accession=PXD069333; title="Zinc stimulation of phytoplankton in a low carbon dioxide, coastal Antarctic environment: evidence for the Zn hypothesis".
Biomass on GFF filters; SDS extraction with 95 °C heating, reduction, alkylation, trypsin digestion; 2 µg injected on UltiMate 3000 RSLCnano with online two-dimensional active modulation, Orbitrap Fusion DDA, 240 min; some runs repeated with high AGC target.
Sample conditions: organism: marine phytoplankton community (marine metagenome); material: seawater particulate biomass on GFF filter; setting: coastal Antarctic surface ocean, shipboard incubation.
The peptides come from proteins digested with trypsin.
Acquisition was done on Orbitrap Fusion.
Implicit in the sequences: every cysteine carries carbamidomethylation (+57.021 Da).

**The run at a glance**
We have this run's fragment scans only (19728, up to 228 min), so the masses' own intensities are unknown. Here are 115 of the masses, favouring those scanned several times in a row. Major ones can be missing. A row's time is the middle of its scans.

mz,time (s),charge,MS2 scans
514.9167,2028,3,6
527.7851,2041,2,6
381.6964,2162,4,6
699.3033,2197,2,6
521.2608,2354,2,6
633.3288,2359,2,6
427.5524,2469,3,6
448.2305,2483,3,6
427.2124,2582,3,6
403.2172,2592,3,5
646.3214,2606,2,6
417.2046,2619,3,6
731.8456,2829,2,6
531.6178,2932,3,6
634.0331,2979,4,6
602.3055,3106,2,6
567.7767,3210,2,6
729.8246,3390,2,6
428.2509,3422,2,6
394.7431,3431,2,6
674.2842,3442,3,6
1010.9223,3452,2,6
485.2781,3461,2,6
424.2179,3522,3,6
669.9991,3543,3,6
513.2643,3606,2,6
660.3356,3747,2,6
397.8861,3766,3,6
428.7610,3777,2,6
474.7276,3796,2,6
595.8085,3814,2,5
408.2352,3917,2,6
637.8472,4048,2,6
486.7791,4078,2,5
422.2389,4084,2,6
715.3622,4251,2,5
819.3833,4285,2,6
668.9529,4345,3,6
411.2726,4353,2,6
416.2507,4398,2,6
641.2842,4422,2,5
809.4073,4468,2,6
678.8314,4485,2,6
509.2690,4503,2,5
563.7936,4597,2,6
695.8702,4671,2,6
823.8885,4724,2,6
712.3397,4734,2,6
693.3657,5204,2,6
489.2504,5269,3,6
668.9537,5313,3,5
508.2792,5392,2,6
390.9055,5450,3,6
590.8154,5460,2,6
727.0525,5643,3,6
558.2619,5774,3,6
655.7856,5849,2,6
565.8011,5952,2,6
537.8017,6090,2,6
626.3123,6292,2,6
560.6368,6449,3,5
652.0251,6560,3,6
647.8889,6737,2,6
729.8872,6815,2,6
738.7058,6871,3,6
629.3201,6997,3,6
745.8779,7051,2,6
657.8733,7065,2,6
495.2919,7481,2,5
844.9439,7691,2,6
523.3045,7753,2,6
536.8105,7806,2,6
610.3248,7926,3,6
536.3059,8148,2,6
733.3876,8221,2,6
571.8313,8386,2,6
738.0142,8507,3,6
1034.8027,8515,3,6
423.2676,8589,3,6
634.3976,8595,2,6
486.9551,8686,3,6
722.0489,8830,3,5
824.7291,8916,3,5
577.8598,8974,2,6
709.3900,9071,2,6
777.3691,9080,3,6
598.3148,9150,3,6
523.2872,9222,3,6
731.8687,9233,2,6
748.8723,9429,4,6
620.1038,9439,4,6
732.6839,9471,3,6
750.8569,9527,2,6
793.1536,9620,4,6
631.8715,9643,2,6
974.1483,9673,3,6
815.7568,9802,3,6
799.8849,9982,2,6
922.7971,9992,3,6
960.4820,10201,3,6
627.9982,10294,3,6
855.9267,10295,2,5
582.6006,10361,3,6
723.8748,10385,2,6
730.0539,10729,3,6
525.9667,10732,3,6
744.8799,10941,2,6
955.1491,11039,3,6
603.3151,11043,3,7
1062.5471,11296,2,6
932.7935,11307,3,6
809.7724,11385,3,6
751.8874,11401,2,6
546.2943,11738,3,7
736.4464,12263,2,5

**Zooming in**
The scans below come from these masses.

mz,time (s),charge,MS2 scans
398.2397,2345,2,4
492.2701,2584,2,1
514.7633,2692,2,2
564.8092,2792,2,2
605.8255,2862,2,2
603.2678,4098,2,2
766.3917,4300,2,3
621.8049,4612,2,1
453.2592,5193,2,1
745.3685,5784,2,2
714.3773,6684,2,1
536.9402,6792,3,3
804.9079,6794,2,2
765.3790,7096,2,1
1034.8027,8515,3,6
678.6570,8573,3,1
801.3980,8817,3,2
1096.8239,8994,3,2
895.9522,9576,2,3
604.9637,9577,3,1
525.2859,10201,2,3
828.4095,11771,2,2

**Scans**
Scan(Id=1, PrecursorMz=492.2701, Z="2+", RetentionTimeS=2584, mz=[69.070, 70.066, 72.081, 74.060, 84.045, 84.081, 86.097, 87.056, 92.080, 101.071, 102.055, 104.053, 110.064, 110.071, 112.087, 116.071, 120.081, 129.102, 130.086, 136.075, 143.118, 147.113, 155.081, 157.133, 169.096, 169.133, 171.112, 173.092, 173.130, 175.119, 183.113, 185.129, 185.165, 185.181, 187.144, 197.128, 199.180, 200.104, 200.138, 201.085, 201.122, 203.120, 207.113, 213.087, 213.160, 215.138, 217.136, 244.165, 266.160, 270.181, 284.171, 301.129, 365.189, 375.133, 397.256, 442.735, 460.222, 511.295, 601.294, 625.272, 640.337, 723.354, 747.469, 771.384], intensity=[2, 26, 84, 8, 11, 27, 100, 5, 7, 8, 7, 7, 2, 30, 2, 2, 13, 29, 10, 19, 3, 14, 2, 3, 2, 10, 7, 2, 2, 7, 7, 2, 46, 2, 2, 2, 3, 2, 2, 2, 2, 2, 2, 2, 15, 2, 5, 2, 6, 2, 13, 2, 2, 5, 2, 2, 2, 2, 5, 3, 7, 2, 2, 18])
Ion assignments:
72.081,immonium V
84.045,immonium E-H2O
84.081,immonium K-NH3
86.097,immonium L/I
87.056,immonium N
102.055,immonium E
104.053,immonium M
110.071,immonium H
129.102,y1-H2O
130.086,y1-NH3
147.113,y1
185.165,a2
213.160,b2
266.160,y2-H2O
284.171,y2
375.133,int. MEN
397.256,y3
442.735,y7++
511.295,y4
640.337,y5
771.384,y6
First choice: VLMENIHK (0.99)

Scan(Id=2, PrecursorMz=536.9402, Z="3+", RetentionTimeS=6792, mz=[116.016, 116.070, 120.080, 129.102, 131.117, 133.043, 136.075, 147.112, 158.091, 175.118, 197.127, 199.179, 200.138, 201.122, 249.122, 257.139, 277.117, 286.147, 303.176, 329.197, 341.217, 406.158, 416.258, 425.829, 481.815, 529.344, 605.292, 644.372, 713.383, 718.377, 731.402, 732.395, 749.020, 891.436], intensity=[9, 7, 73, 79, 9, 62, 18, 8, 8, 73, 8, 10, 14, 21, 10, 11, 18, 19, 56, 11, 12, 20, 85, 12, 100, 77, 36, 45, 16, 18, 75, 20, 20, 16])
Ion assignments:
120.080,immonium F
133.043,immonium C(cam)
158.091,y1-NH3
175.118,y1
200.138,b2
249.122,int. FE-CO
277.117,int. FE
286.147,y2-NH3
303.176,y2
329.197,b3-H2O
406.158,int. FEE
416.258,y3
529.344,y4
605.292,b5
644.372,y5
713.383,y6-H2O
718.377,b6
731.402,y6
891.436,y7
First choice: AKFEELCSDLIQR (0.99)

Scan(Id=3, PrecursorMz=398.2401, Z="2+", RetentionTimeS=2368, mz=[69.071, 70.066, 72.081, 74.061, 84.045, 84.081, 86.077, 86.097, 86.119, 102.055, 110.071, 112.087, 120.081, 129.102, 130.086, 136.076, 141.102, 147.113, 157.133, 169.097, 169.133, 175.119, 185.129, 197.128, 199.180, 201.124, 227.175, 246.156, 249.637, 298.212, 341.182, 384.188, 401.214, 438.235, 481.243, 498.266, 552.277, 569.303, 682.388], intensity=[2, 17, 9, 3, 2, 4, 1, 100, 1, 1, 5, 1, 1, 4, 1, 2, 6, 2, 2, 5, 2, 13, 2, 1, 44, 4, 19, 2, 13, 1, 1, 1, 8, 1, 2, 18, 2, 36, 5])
Ion assignments:
70.066,immonium P
84.045,immonium E-H2O
86.097,immonium L/I
102.055,immonium E
112.087,immonium R-NH3
141.102,int. AP-CO
157.133,int. IA-CO
169.097,int. AP
175.119,y1
185.129,int. IA
199.180,a2
227.175,b2
249.637,y4++
298.212,b3
384.188,y3-NH3
401.214,y3
481.243,y4-NH3
498.266,y4
552.277,y5-NH3
569.303,y5
682.388,y6
First choice: IIAPPER (0.80)

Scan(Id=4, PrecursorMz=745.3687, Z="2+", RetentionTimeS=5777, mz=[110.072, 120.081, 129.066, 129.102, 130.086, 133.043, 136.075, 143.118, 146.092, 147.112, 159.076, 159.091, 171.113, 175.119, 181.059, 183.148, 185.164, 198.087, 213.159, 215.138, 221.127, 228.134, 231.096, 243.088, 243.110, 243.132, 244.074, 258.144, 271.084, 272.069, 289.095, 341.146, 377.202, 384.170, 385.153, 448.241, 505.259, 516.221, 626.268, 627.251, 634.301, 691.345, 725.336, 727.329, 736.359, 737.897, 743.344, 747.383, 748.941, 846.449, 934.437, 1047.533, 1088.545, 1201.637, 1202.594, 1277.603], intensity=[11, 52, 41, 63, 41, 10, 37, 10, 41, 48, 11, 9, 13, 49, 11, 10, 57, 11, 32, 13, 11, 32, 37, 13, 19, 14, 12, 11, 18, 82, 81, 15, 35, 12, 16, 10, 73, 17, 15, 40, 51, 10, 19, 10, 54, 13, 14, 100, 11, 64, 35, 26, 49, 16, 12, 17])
Ion assignments: no assignments
First choice: unidentified

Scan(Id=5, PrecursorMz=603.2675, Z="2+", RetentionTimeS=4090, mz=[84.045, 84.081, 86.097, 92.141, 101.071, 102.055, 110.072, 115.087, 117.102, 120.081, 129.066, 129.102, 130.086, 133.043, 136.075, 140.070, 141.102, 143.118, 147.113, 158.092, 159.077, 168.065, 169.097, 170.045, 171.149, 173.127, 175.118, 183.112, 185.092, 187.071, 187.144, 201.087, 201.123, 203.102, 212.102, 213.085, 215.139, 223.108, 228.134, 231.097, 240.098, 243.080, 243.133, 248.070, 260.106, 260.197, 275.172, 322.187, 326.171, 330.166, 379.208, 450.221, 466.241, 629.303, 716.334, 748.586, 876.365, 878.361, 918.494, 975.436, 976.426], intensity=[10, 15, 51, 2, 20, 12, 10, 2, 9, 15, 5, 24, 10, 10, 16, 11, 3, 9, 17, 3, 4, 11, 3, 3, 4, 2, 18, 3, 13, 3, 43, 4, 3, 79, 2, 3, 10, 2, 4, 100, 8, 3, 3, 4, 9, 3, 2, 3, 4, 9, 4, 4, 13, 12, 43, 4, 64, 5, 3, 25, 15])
Ion assignments:
84.045,immonium E-H2O
102.055,immonium E
120.081,immonium F
133.043,immonium C(cam)
136.075,immonium Y
158.092,y1-NH3
175.118,y1
203.102,a2
213.085,b2-H2O
231.097,b2
248.070,int. CS
260.106,int. VC
322.187,y2
330.166,b3
379.208,y3
466.241,y4
629.303,y5
716.334,y6
876.365,y7
975.436,y8
First choice: TEVCSYSGFR (0.99)

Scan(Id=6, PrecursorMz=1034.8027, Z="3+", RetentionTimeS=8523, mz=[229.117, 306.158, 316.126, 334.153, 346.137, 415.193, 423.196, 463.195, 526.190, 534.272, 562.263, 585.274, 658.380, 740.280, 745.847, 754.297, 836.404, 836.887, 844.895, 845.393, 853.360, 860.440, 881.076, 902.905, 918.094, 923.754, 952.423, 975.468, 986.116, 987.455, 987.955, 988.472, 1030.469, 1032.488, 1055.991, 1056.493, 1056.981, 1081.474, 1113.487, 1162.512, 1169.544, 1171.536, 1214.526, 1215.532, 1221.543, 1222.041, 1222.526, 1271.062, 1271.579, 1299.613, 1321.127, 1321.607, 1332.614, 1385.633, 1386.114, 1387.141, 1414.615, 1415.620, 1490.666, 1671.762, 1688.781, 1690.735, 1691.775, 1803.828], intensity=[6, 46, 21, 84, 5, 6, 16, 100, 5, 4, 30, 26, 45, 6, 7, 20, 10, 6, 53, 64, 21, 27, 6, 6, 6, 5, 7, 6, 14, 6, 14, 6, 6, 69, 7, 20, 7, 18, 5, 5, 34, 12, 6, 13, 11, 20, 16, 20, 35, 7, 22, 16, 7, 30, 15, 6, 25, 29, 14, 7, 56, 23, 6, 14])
Ion assignments:
229.117,int. EV
306.158,a2
316.126,int. WE
334.153,b2
415.193,int. WEV
423.196,int. HGID
463.195,b3
534.272,a4
562.263,b4
585.274,y10++
658.380,y5
745.847,y13++
844.895,y15++
845.393,b7-H2O
860.440,y7
923.754,y25+++
975.468,y8
987.455,y18++
987.955,y18++ 13C
1032.488,y9
1055.991,y19++
1169.544,y10
1221.543,y22++
1222.041,y22++ 13C
1271.062,y23++
1299.613,b11
1332.614,y11
1414.615,b12
1415.620,b12 13C
1490.666,y13
1671.762,y15-NH3
1688.781,y15
1803.828,y16
First choice: FWEVVSDEHGIDPTGTYHGDSDLQLER (0.80)

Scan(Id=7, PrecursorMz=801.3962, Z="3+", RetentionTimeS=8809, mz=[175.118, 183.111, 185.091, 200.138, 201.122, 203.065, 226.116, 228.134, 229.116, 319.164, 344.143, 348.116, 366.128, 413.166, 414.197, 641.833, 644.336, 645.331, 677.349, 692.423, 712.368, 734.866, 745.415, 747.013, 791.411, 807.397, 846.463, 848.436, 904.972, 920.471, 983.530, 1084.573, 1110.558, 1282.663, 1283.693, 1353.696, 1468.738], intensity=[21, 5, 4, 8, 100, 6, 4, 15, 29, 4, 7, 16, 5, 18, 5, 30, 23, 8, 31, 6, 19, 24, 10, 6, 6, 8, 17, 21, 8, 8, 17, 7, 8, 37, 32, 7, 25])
Ion assignments:
175.118,y1
200.138,int. LN-CO
201.122,a2
203.065,int. DS
228.134,int. LN
229.116,b2
344.143,b3
348.116,int. DSY-H2O
366.128,int. DSY
413.166,b4-H2O
414.197,int. NIDA
641.833,y11++
677.349,y12++
734.866,y13++
745.415,y6
791.411,y14++
846.463,y7
848.436,y15++
904.972,y16++
983.530,y8
1084.573,y9
1282.663,y11
1353.696,y12
1468.738,y13
First choice: DIDSYLNIDAPTTHTTQLIDR (0.99)

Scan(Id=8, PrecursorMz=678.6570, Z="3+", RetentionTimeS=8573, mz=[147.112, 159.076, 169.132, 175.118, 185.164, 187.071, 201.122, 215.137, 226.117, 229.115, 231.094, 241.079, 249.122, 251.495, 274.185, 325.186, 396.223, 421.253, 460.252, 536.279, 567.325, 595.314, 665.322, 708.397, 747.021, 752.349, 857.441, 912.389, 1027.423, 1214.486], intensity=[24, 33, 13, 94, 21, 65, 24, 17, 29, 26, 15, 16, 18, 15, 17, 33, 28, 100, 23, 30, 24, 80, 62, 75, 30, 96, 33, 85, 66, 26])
Ion assignments:
159.076,int. DA-CO
175.118,y1
187.071,int. DA
201.122,int. LD-CO
226.117,int. PQ
229.115,int. LD
274.185,y2
325.186,int. PQV
396.223,b4
421.253,y3
536.279,y4
567.325,a7
595.314,b7
665.322,y5
708.397,b8
752.349,y6
912.389,y7
1027.423,y8
First choice: APQVAGALLDADCSEDFVR (0.99)

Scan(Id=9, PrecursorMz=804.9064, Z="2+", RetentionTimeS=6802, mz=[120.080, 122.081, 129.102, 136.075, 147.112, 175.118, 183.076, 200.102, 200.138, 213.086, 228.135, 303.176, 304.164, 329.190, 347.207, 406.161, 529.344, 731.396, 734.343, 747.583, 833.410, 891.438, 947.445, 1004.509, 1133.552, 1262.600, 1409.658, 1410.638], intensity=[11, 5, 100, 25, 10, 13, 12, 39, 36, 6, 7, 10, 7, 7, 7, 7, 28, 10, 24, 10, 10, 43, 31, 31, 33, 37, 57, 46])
The same neutral mass as scan 2, at another charge and at about the same time. Recurring here: that scan's b2, y1, y2, y4, y6 and y7.
Ion assignments:
120.080,immonium F
175.118,y1
200.138,b2
303.176,y2
347.207,b3
406.161,int. FEE
529.344,y4
731.396,y6
891.438,y7
1004.509,y8
1133.552,y9
1262.600,y10
1409.658,y11
First choice: AKFEELCSDLIQR (0.99)

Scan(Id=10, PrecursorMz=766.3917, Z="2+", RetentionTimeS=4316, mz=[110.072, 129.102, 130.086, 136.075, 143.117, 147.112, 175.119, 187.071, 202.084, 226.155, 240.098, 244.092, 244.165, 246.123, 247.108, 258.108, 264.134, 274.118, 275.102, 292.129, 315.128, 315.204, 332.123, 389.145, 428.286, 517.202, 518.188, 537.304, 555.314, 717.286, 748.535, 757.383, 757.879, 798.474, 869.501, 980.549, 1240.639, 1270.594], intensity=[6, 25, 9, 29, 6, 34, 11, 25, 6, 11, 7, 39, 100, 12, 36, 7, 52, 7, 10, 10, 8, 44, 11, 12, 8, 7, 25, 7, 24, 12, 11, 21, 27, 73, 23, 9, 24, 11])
Ion assignments:
129.102,y1-H2O
130.086,y1-NH3
136.075,immonium Y
147.112,y1
187.071,int. GE
226.155,y2-H2O
240.098,int. EQ-H2O
244.092,int. GGE
244.165,y2
258.108,int. EQ
264.134,a2
274.118,b2-H2O
275.102,b2-NH3
292.129,b2
315.128,int. GEQ
315.204,y3
332.123,b3-NH3
389.145,b4-NH3
428.286,y4
517.202,b5-H2O
518.188,b5-NH3
555.314,int. PSSVLA
717.286,b7-NH3
757.383,precursor-H2O++
757.879,precursor-NH3++
798.474,y8
869.501,y9
980.549,y10-NH3
1240.639,y13
1270.594,b13-H2O
First choice: QYGGEQAPSSVLAPK (0.99)

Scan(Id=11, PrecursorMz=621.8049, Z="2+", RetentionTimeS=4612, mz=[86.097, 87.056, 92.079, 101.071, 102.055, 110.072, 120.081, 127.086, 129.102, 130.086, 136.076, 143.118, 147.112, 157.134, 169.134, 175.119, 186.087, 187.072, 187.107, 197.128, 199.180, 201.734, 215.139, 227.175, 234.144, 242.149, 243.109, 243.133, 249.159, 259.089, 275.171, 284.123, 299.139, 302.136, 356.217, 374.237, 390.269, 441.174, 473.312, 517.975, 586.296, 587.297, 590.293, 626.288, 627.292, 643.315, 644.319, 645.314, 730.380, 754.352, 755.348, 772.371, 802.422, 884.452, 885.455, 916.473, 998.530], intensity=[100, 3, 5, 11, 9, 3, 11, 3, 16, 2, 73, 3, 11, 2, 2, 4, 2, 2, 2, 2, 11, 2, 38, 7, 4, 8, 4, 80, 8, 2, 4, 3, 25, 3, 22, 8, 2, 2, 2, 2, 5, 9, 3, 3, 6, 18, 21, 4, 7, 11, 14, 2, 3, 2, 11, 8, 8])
Ion assignments:
87.056,immonium N
102.055,immonium E
129.102,y1-H2O
130.086,y1-NH3
136.076,immonium Y
147.112,y1
187.107,y2-NH3
275.171,y3
299.139,a2
374.237,y4
441.174,b3
473.312,y5
802.422,y8
916.473,y9
First choice: YYNAEEVVAGK (0.80)
Likely co-fragmented peptide: IELLQGPNNNK (2+), giving b2 243.133, b3 356.217, y5 586.296, y6 643.315, y8 884.452

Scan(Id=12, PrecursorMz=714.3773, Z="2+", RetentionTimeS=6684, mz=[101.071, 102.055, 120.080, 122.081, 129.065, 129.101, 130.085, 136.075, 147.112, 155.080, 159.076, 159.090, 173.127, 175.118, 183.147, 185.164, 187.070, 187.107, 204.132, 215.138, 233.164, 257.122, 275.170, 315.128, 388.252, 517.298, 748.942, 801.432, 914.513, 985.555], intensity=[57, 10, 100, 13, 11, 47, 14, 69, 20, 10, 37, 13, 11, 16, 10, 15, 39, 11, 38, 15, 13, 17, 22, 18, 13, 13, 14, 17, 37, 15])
Ion assignments:
101.071,immonium Q
102.055,immonium E
129.065,int. AG
129.101,y1-H2O
130.085,y1-NH3
147.112,y1
159.076,a2
187.070,b2
187.107,y2-NH3
204.132,y2
257.122,int. QQ
275.170,y3
315.128,b3
388.252,y4
517.298,y5
801.432,y8
914.513,y9
985.555,y10
First choice: DAQQAINGLELAGK (0.99)

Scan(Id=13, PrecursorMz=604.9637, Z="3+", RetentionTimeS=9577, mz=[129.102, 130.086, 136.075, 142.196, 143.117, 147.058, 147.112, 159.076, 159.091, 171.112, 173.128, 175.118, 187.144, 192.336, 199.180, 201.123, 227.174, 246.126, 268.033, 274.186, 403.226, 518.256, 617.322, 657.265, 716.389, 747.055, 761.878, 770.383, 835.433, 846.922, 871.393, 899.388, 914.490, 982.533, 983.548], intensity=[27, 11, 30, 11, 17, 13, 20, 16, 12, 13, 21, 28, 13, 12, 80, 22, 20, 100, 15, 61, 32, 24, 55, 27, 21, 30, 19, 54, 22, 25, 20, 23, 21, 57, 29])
Ion assignments:
173.128,int. TV-CO
175.118,y1
201.123,int. TV
246.126,a2
274.186,y2
403.226,y3
518.256,y4
617.322,y5
657.265,b5
716.389,y6
770.383,y13++
871.393,a7
899.388,b7
914.490,y8
First choice: CLFVDLEPTVVDEVR plus a sodium ion in place of a proton (+21.982 Da), site not determined (0.90)

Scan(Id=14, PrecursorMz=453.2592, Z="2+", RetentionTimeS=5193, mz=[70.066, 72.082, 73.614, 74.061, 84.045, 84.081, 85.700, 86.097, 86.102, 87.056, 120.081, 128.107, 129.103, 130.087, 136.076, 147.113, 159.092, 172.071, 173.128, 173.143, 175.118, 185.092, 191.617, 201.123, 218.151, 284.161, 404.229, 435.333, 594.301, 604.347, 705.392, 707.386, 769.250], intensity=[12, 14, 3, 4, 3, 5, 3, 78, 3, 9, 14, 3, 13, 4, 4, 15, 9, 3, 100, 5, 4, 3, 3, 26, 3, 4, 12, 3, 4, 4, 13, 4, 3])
Ion assignments:
72.082,immonium V
74.061,immonium T
84.081,immonium K-NH3
86.097,immonium L/I
129.103,y1-H2O
130.087,y1-NH3
147.113,y1
159.092,immonium W
173.128,a2
201.123,b2
218.151,y2
284.161,b3-H2O
404.229,y3
604.347,y5
705.392,y6
First choice: SLTTVWAK (0.85)

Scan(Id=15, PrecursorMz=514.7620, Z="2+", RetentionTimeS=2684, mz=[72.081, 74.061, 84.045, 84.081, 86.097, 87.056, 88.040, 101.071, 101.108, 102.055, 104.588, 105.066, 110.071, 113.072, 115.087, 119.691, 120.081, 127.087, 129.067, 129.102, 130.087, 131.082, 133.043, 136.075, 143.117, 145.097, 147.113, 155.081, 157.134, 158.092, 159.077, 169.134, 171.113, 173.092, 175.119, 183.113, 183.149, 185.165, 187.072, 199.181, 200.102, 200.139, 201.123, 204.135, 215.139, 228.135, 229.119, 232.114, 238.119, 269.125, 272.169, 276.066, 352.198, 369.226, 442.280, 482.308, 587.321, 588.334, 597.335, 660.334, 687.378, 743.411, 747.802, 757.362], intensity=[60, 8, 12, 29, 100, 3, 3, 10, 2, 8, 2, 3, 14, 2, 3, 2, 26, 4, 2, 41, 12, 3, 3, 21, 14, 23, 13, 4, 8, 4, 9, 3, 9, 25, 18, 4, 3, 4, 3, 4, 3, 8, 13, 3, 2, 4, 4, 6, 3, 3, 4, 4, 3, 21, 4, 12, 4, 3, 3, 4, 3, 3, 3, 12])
Ion assignments:
72.081,immonium V
74.061,a1
86.097,immonium L/I
88.040,immonium D
133.043,immonium C(cam)
143.117,int. AV-CO
145.097,a2
155.081,b2-H2O
158.092,y1-NH3
171.113,int. AV
173.092,b2
175.119,y1
201.123,int. DI-CO
229.119,int. DI
272.169,y2
276.066,int. CD
352.198,y3-NH3
369.226,y3
482.308,y4
597.335,y5
First choice: TAVCDIPPR (0.99)

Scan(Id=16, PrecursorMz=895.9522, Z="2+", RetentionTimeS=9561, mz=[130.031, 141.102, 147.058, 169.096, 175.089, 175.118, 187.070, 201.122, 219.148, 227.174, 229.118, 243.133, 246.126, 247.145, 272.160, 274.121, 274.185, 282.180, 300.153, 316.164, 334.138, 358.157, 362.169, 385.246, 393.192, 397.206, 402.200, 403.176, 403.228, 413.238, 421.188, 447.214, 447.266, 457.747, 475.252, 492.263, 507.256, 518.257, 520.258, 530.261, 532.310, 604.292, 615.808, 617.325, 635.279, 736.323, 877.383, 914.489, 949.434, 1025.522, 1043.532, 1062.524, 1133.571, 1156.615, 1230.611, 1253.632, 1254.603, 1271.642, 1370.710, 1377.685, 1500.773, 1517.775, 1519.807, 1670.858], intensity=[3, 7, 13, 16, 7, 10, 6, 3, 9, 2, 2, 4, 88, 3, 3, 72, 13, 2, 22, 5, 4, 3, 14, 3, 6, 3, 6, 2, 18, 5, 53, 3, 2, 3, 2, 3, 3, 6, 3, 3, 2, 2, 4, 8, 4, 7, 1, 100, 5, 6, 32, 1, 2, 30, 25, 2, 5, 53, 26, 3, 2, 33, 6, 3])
Relative to scan 13, the neutral mass is about 21.98 Da lighter. The peaks in common include that scan's y1, y2, y3, y4, y5 and y8. Moved by the same mass: scan 13's b5 to 635.279.
Ion assignments:
175.118,y1
201.122,int. TV
229.118,int. DL
243.133,int. LE
246.126,a2
274.121,b2
274.185,y2
358.157,int. DLE
362.169,int. FVD
393.192,a3
403.176,b3-H2O
403.228,y3
421.188,b3
457.747,y8++
475.252,int. LFVD
492.263,a4
518.257,y4
520.258,b4
617.325,y5
635.279,b5
914.489,y8
1025.522,y9-H2O
1043.532,y9
1156.615,y10
1253.632,y11-H2O
1271.642,y11
1370.710,y12
1517.775,y13
First choice: CLFVDLEPTVVDEVR (0.99)

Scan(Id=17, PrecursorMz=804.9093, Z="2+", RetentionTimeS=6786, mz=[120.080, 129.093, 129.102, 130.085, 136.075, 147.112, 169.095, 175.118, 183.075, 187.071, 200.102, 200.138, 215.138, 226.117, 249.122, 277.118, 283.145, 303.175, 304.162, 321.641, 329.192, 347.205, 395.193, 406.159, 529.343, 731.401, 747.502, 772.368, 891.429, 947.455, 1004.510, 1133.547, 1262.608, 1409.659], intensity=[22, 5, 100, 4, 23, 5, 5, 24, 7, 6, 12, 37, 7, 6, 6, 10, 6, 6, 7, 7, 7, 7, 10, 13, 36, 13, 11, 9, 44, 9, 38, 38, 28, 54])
The same neutral mass as scan 2, at another charge and at about the same time. Shared peaks include scan 2's b2, y1, y2, y4, y6 and y7.
Ion assignments:
120.080,immonium F
175.118,y1
200.138,b2
249.122,int. FE-CO
277.118,int. FE
303.175,y2
329.192,b3-H2O
347.205,b3
406.159,int. FEE
529.343,y4
731.401,y6
891.429,y7
1004.510,y8
1133.547,y9
1262.608,y10
1409.659,y11
First choice: AKFEELCSDLIQR (0.99)

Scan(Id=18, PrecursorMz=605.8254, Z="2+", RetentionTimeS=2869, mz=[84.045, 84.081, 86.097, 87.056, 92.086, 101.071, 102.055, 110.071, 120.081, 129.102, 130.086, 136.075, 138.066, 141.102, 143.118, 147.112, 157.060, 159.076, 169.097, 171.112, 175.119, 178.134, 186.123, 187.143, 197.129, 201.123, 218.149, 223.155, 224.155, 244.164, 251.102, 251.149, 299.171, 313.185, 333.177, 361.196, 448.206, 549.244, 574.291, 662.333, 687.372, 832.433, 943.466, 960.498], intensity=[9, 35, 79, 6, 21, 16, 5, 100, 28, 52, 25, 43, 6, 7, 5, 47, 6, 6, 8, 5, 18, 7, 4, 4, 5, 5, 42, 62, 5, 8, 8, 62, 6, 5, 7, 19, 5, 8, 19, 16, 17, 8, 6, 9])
Ion assignments:
84.045,immonium Q-NH3
84.081,immonium K-NH3
86.097,immonium L/I
101.071,immonium Q
110.071,immonium H
129.102,y1-H2O
130.086,y1-NH3
143.118,int. AV-CO
147.112,y1
171.112,int. AV
201.123,y2-NH3
218.149,y2
223.155,a2
251.149,b2
299.171,int. QAV
313.185,int. LQA
333.177,y3
361.196,b3-H2O
448.206,y4
549.244,y5
662.333,y6
832.433,y8
943.466,y9-NH3
960.498,y9
First choice: HLQAVLTDDAK (0.99)

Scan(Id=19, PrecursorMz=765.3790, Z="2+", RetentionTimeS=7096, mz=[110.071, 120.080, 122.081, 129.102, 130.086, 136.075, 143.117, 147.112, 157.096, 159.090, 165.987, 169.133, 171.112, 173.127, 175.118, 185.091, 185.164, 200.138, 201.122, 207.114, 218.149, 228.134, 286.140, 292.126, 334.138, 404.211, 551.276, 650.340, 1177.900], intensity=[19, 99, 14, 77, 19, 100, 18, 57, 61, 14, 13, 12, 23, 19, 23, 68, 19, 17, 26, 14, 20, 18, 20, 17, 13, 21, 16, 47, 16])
Ion assignments: no assignments
First choice: unidentified

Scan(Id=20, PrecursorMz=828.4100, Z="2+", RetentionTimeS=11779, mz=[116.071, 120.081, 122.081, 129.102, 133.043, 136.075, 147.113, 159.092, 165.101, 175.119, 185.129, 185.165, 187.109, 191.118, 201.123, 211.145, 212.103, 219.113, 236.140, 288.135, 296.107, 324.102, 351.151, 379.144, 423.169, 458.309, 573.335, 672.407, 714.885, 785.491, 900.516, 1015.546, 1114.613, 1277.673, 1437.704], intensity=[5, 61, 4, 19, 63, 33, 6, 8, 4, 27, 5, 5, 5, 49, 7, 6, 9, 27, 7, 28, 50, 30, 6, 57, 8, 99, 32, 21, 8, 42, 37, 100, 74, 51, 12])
Ion assignments:
120.081,immonium F
133.043,immonium C(cam)
136.075,immonium Y
175.119,y1
191.118,a2
219.113,b2
296.107,int. CY-CO
324.102,int. CY
351.151,a3
379.144,b3
423.169,int. CYV
458.309,y4
573.335,y5
672.407,y6
785.491,y7
900.516,y8
1015.546,y9
1114.613,y10
1277.673,y11
1437.704,y12
First choice: AFCYVDDLVDGLIR (0.99)

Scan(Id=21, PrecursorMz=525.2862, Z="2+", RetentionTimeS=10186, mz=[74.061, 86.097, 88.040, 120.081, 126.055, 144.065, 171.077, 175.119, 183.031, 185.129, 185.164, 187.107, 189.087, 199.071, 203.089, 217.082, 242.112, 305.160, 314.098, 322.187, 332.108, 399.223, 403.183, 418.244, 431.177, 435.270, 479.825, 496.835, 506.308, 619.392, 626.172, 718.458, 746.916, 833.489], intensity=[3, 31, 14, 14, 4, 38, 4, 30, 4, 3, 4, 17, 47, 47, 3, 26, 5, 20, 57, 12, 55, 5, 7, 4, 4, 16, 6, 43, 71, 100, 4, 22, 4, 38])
Ion assignments:
74.061,immonium T
86.097,immonium L/I
88.040,a1
120.081,immonium F
175.119,y1
185.129,int. LA
189.087,a2
199.071,b2-H2O
217.082,b2
305.160,y2-NH3
314.098,b3-H2O
322.187,y2
332.108,b3
399.223,int. DVLA
403.183,a4
418.244,y3-NH3
431.177,b4
435.270,y3
506.308,y4
619.392,y5
718.458,y6
833.489,y7
First choice: DTDVLALFR (0.99)

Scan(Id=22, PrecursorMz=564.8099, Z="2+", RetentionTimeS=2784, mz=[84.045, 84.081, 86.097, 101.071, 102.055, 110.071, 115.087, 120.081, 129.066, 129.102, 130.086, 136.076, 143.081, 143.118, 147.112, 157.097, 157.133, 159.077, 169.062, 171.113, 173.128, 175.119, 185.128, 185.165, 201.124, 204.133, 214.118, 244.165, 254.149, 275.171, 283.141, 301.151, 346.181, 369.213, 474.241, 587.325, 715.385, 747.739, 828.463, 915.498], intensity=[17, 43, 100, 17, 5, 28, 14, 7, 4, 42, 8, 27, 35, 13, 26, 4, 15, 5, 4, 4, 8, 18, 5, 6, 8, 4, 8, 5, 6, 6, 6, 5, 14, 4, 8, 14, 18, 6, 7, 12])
Ion assignments:
84.045,immonium Q-NH3
86.097,immonium L/I
101.071,immonium Q
115.087,a2
143.081,b2
159.077,int. AS
173.128,int. SL-CO
175.119,y1
201.124,int. SL
214.118,b3
283.141,b4-H2O
301.151,b4
346.181,y3
474.241,y4
587.325,y5
715.385,y6
828.463,y7
915.498,y8
First choice: AAASLQLQGNR (0.99)

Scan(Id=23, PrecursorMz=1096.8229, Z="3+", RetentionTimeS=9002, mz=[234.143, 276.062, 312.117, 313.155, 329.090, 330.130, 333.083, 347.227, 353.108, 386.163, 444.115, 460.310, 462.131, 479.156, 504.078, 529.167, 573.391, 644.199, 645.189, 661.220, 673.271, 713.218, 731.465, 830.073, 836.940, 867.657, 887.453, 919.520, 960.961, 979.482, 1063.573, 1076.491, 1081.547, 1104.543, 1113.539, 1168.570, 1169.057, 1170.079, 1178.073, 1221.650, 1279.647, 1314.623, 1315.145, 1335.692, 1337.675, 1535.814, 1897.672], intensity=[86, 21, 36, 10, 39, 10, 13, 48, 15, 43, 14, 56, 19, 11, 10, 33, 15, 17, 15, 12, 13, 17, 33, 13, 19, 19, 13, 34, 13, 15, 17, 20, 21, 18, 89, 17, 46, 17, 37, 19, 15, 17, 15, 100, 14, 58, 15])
Ion assignments:
234.143,y2
276.062,int. CD
312.117,b3-H2O
330.130,b3
333.083,int. GCD
347.227,y3
460.310,y4
529.167,b5-H2O
573.391,y5
644.199,b6-H2O
731.465,y7
836.940,y18++
887.453,y19++
919.520,y9
960.961,y20++
1063.573,y11
1081.547,y23-CH4SO++
1104.543,y23-H2O++
1113.539,y23++
1168.570,y24-H2O++
1169.057,y24-NH3++
1221.650,y13
1335.692,y15
1535.814,y17
First choice: EAEGCDCLQGFTM[Oxidation]THSLGGGTGSGMGTLLISK (0.90)

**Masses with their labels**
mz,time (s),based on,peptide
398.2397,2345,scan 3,IIAPPER (uncertain)
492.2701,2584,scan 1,VLMENIHK
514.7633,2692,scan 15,TAVCDIPPR
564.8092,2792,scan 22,AAASLQLQGNR
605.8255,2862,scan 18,HLQAVLTDDAK
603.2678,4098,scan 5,TEVCSYSGFR
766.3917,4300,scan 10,QYGGEQAPSSVLAPK
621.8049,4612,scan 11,YYNAEEVVAGK (uncertain)
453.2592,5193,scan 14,SLTTVWAK
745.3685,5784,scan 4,unlabelled
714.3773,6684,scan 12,DAQQAINGLELAGK
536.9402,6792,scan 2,AKFEELCSDLIQR
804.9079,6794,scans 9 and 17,AKFEELCSDLIQR
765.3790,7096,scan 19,unlabelled
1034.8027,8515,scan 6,FWEVVSDEHGIDPTGTYHGDSDLQLER (uncertain)
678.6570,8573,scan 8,APQVAGALLDADCSEDFVR
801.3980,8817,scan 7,DIDSYLNIDAPTTHTTQLIDR
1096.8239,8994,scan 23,EAEGCDCLQGFTM[Oxidation]THSLGGGTGSGMGTLLISK
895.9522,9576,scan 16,CLFVDLEPTVVDEVR
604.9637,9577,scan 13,CLFVDLEPTVVDEVR with a sodium ion in place of a proton (+21.982 Da) (unlocalised)
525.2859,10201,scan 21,DTDVLALFR
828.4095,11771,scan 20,AFCYVDDLVDGLIR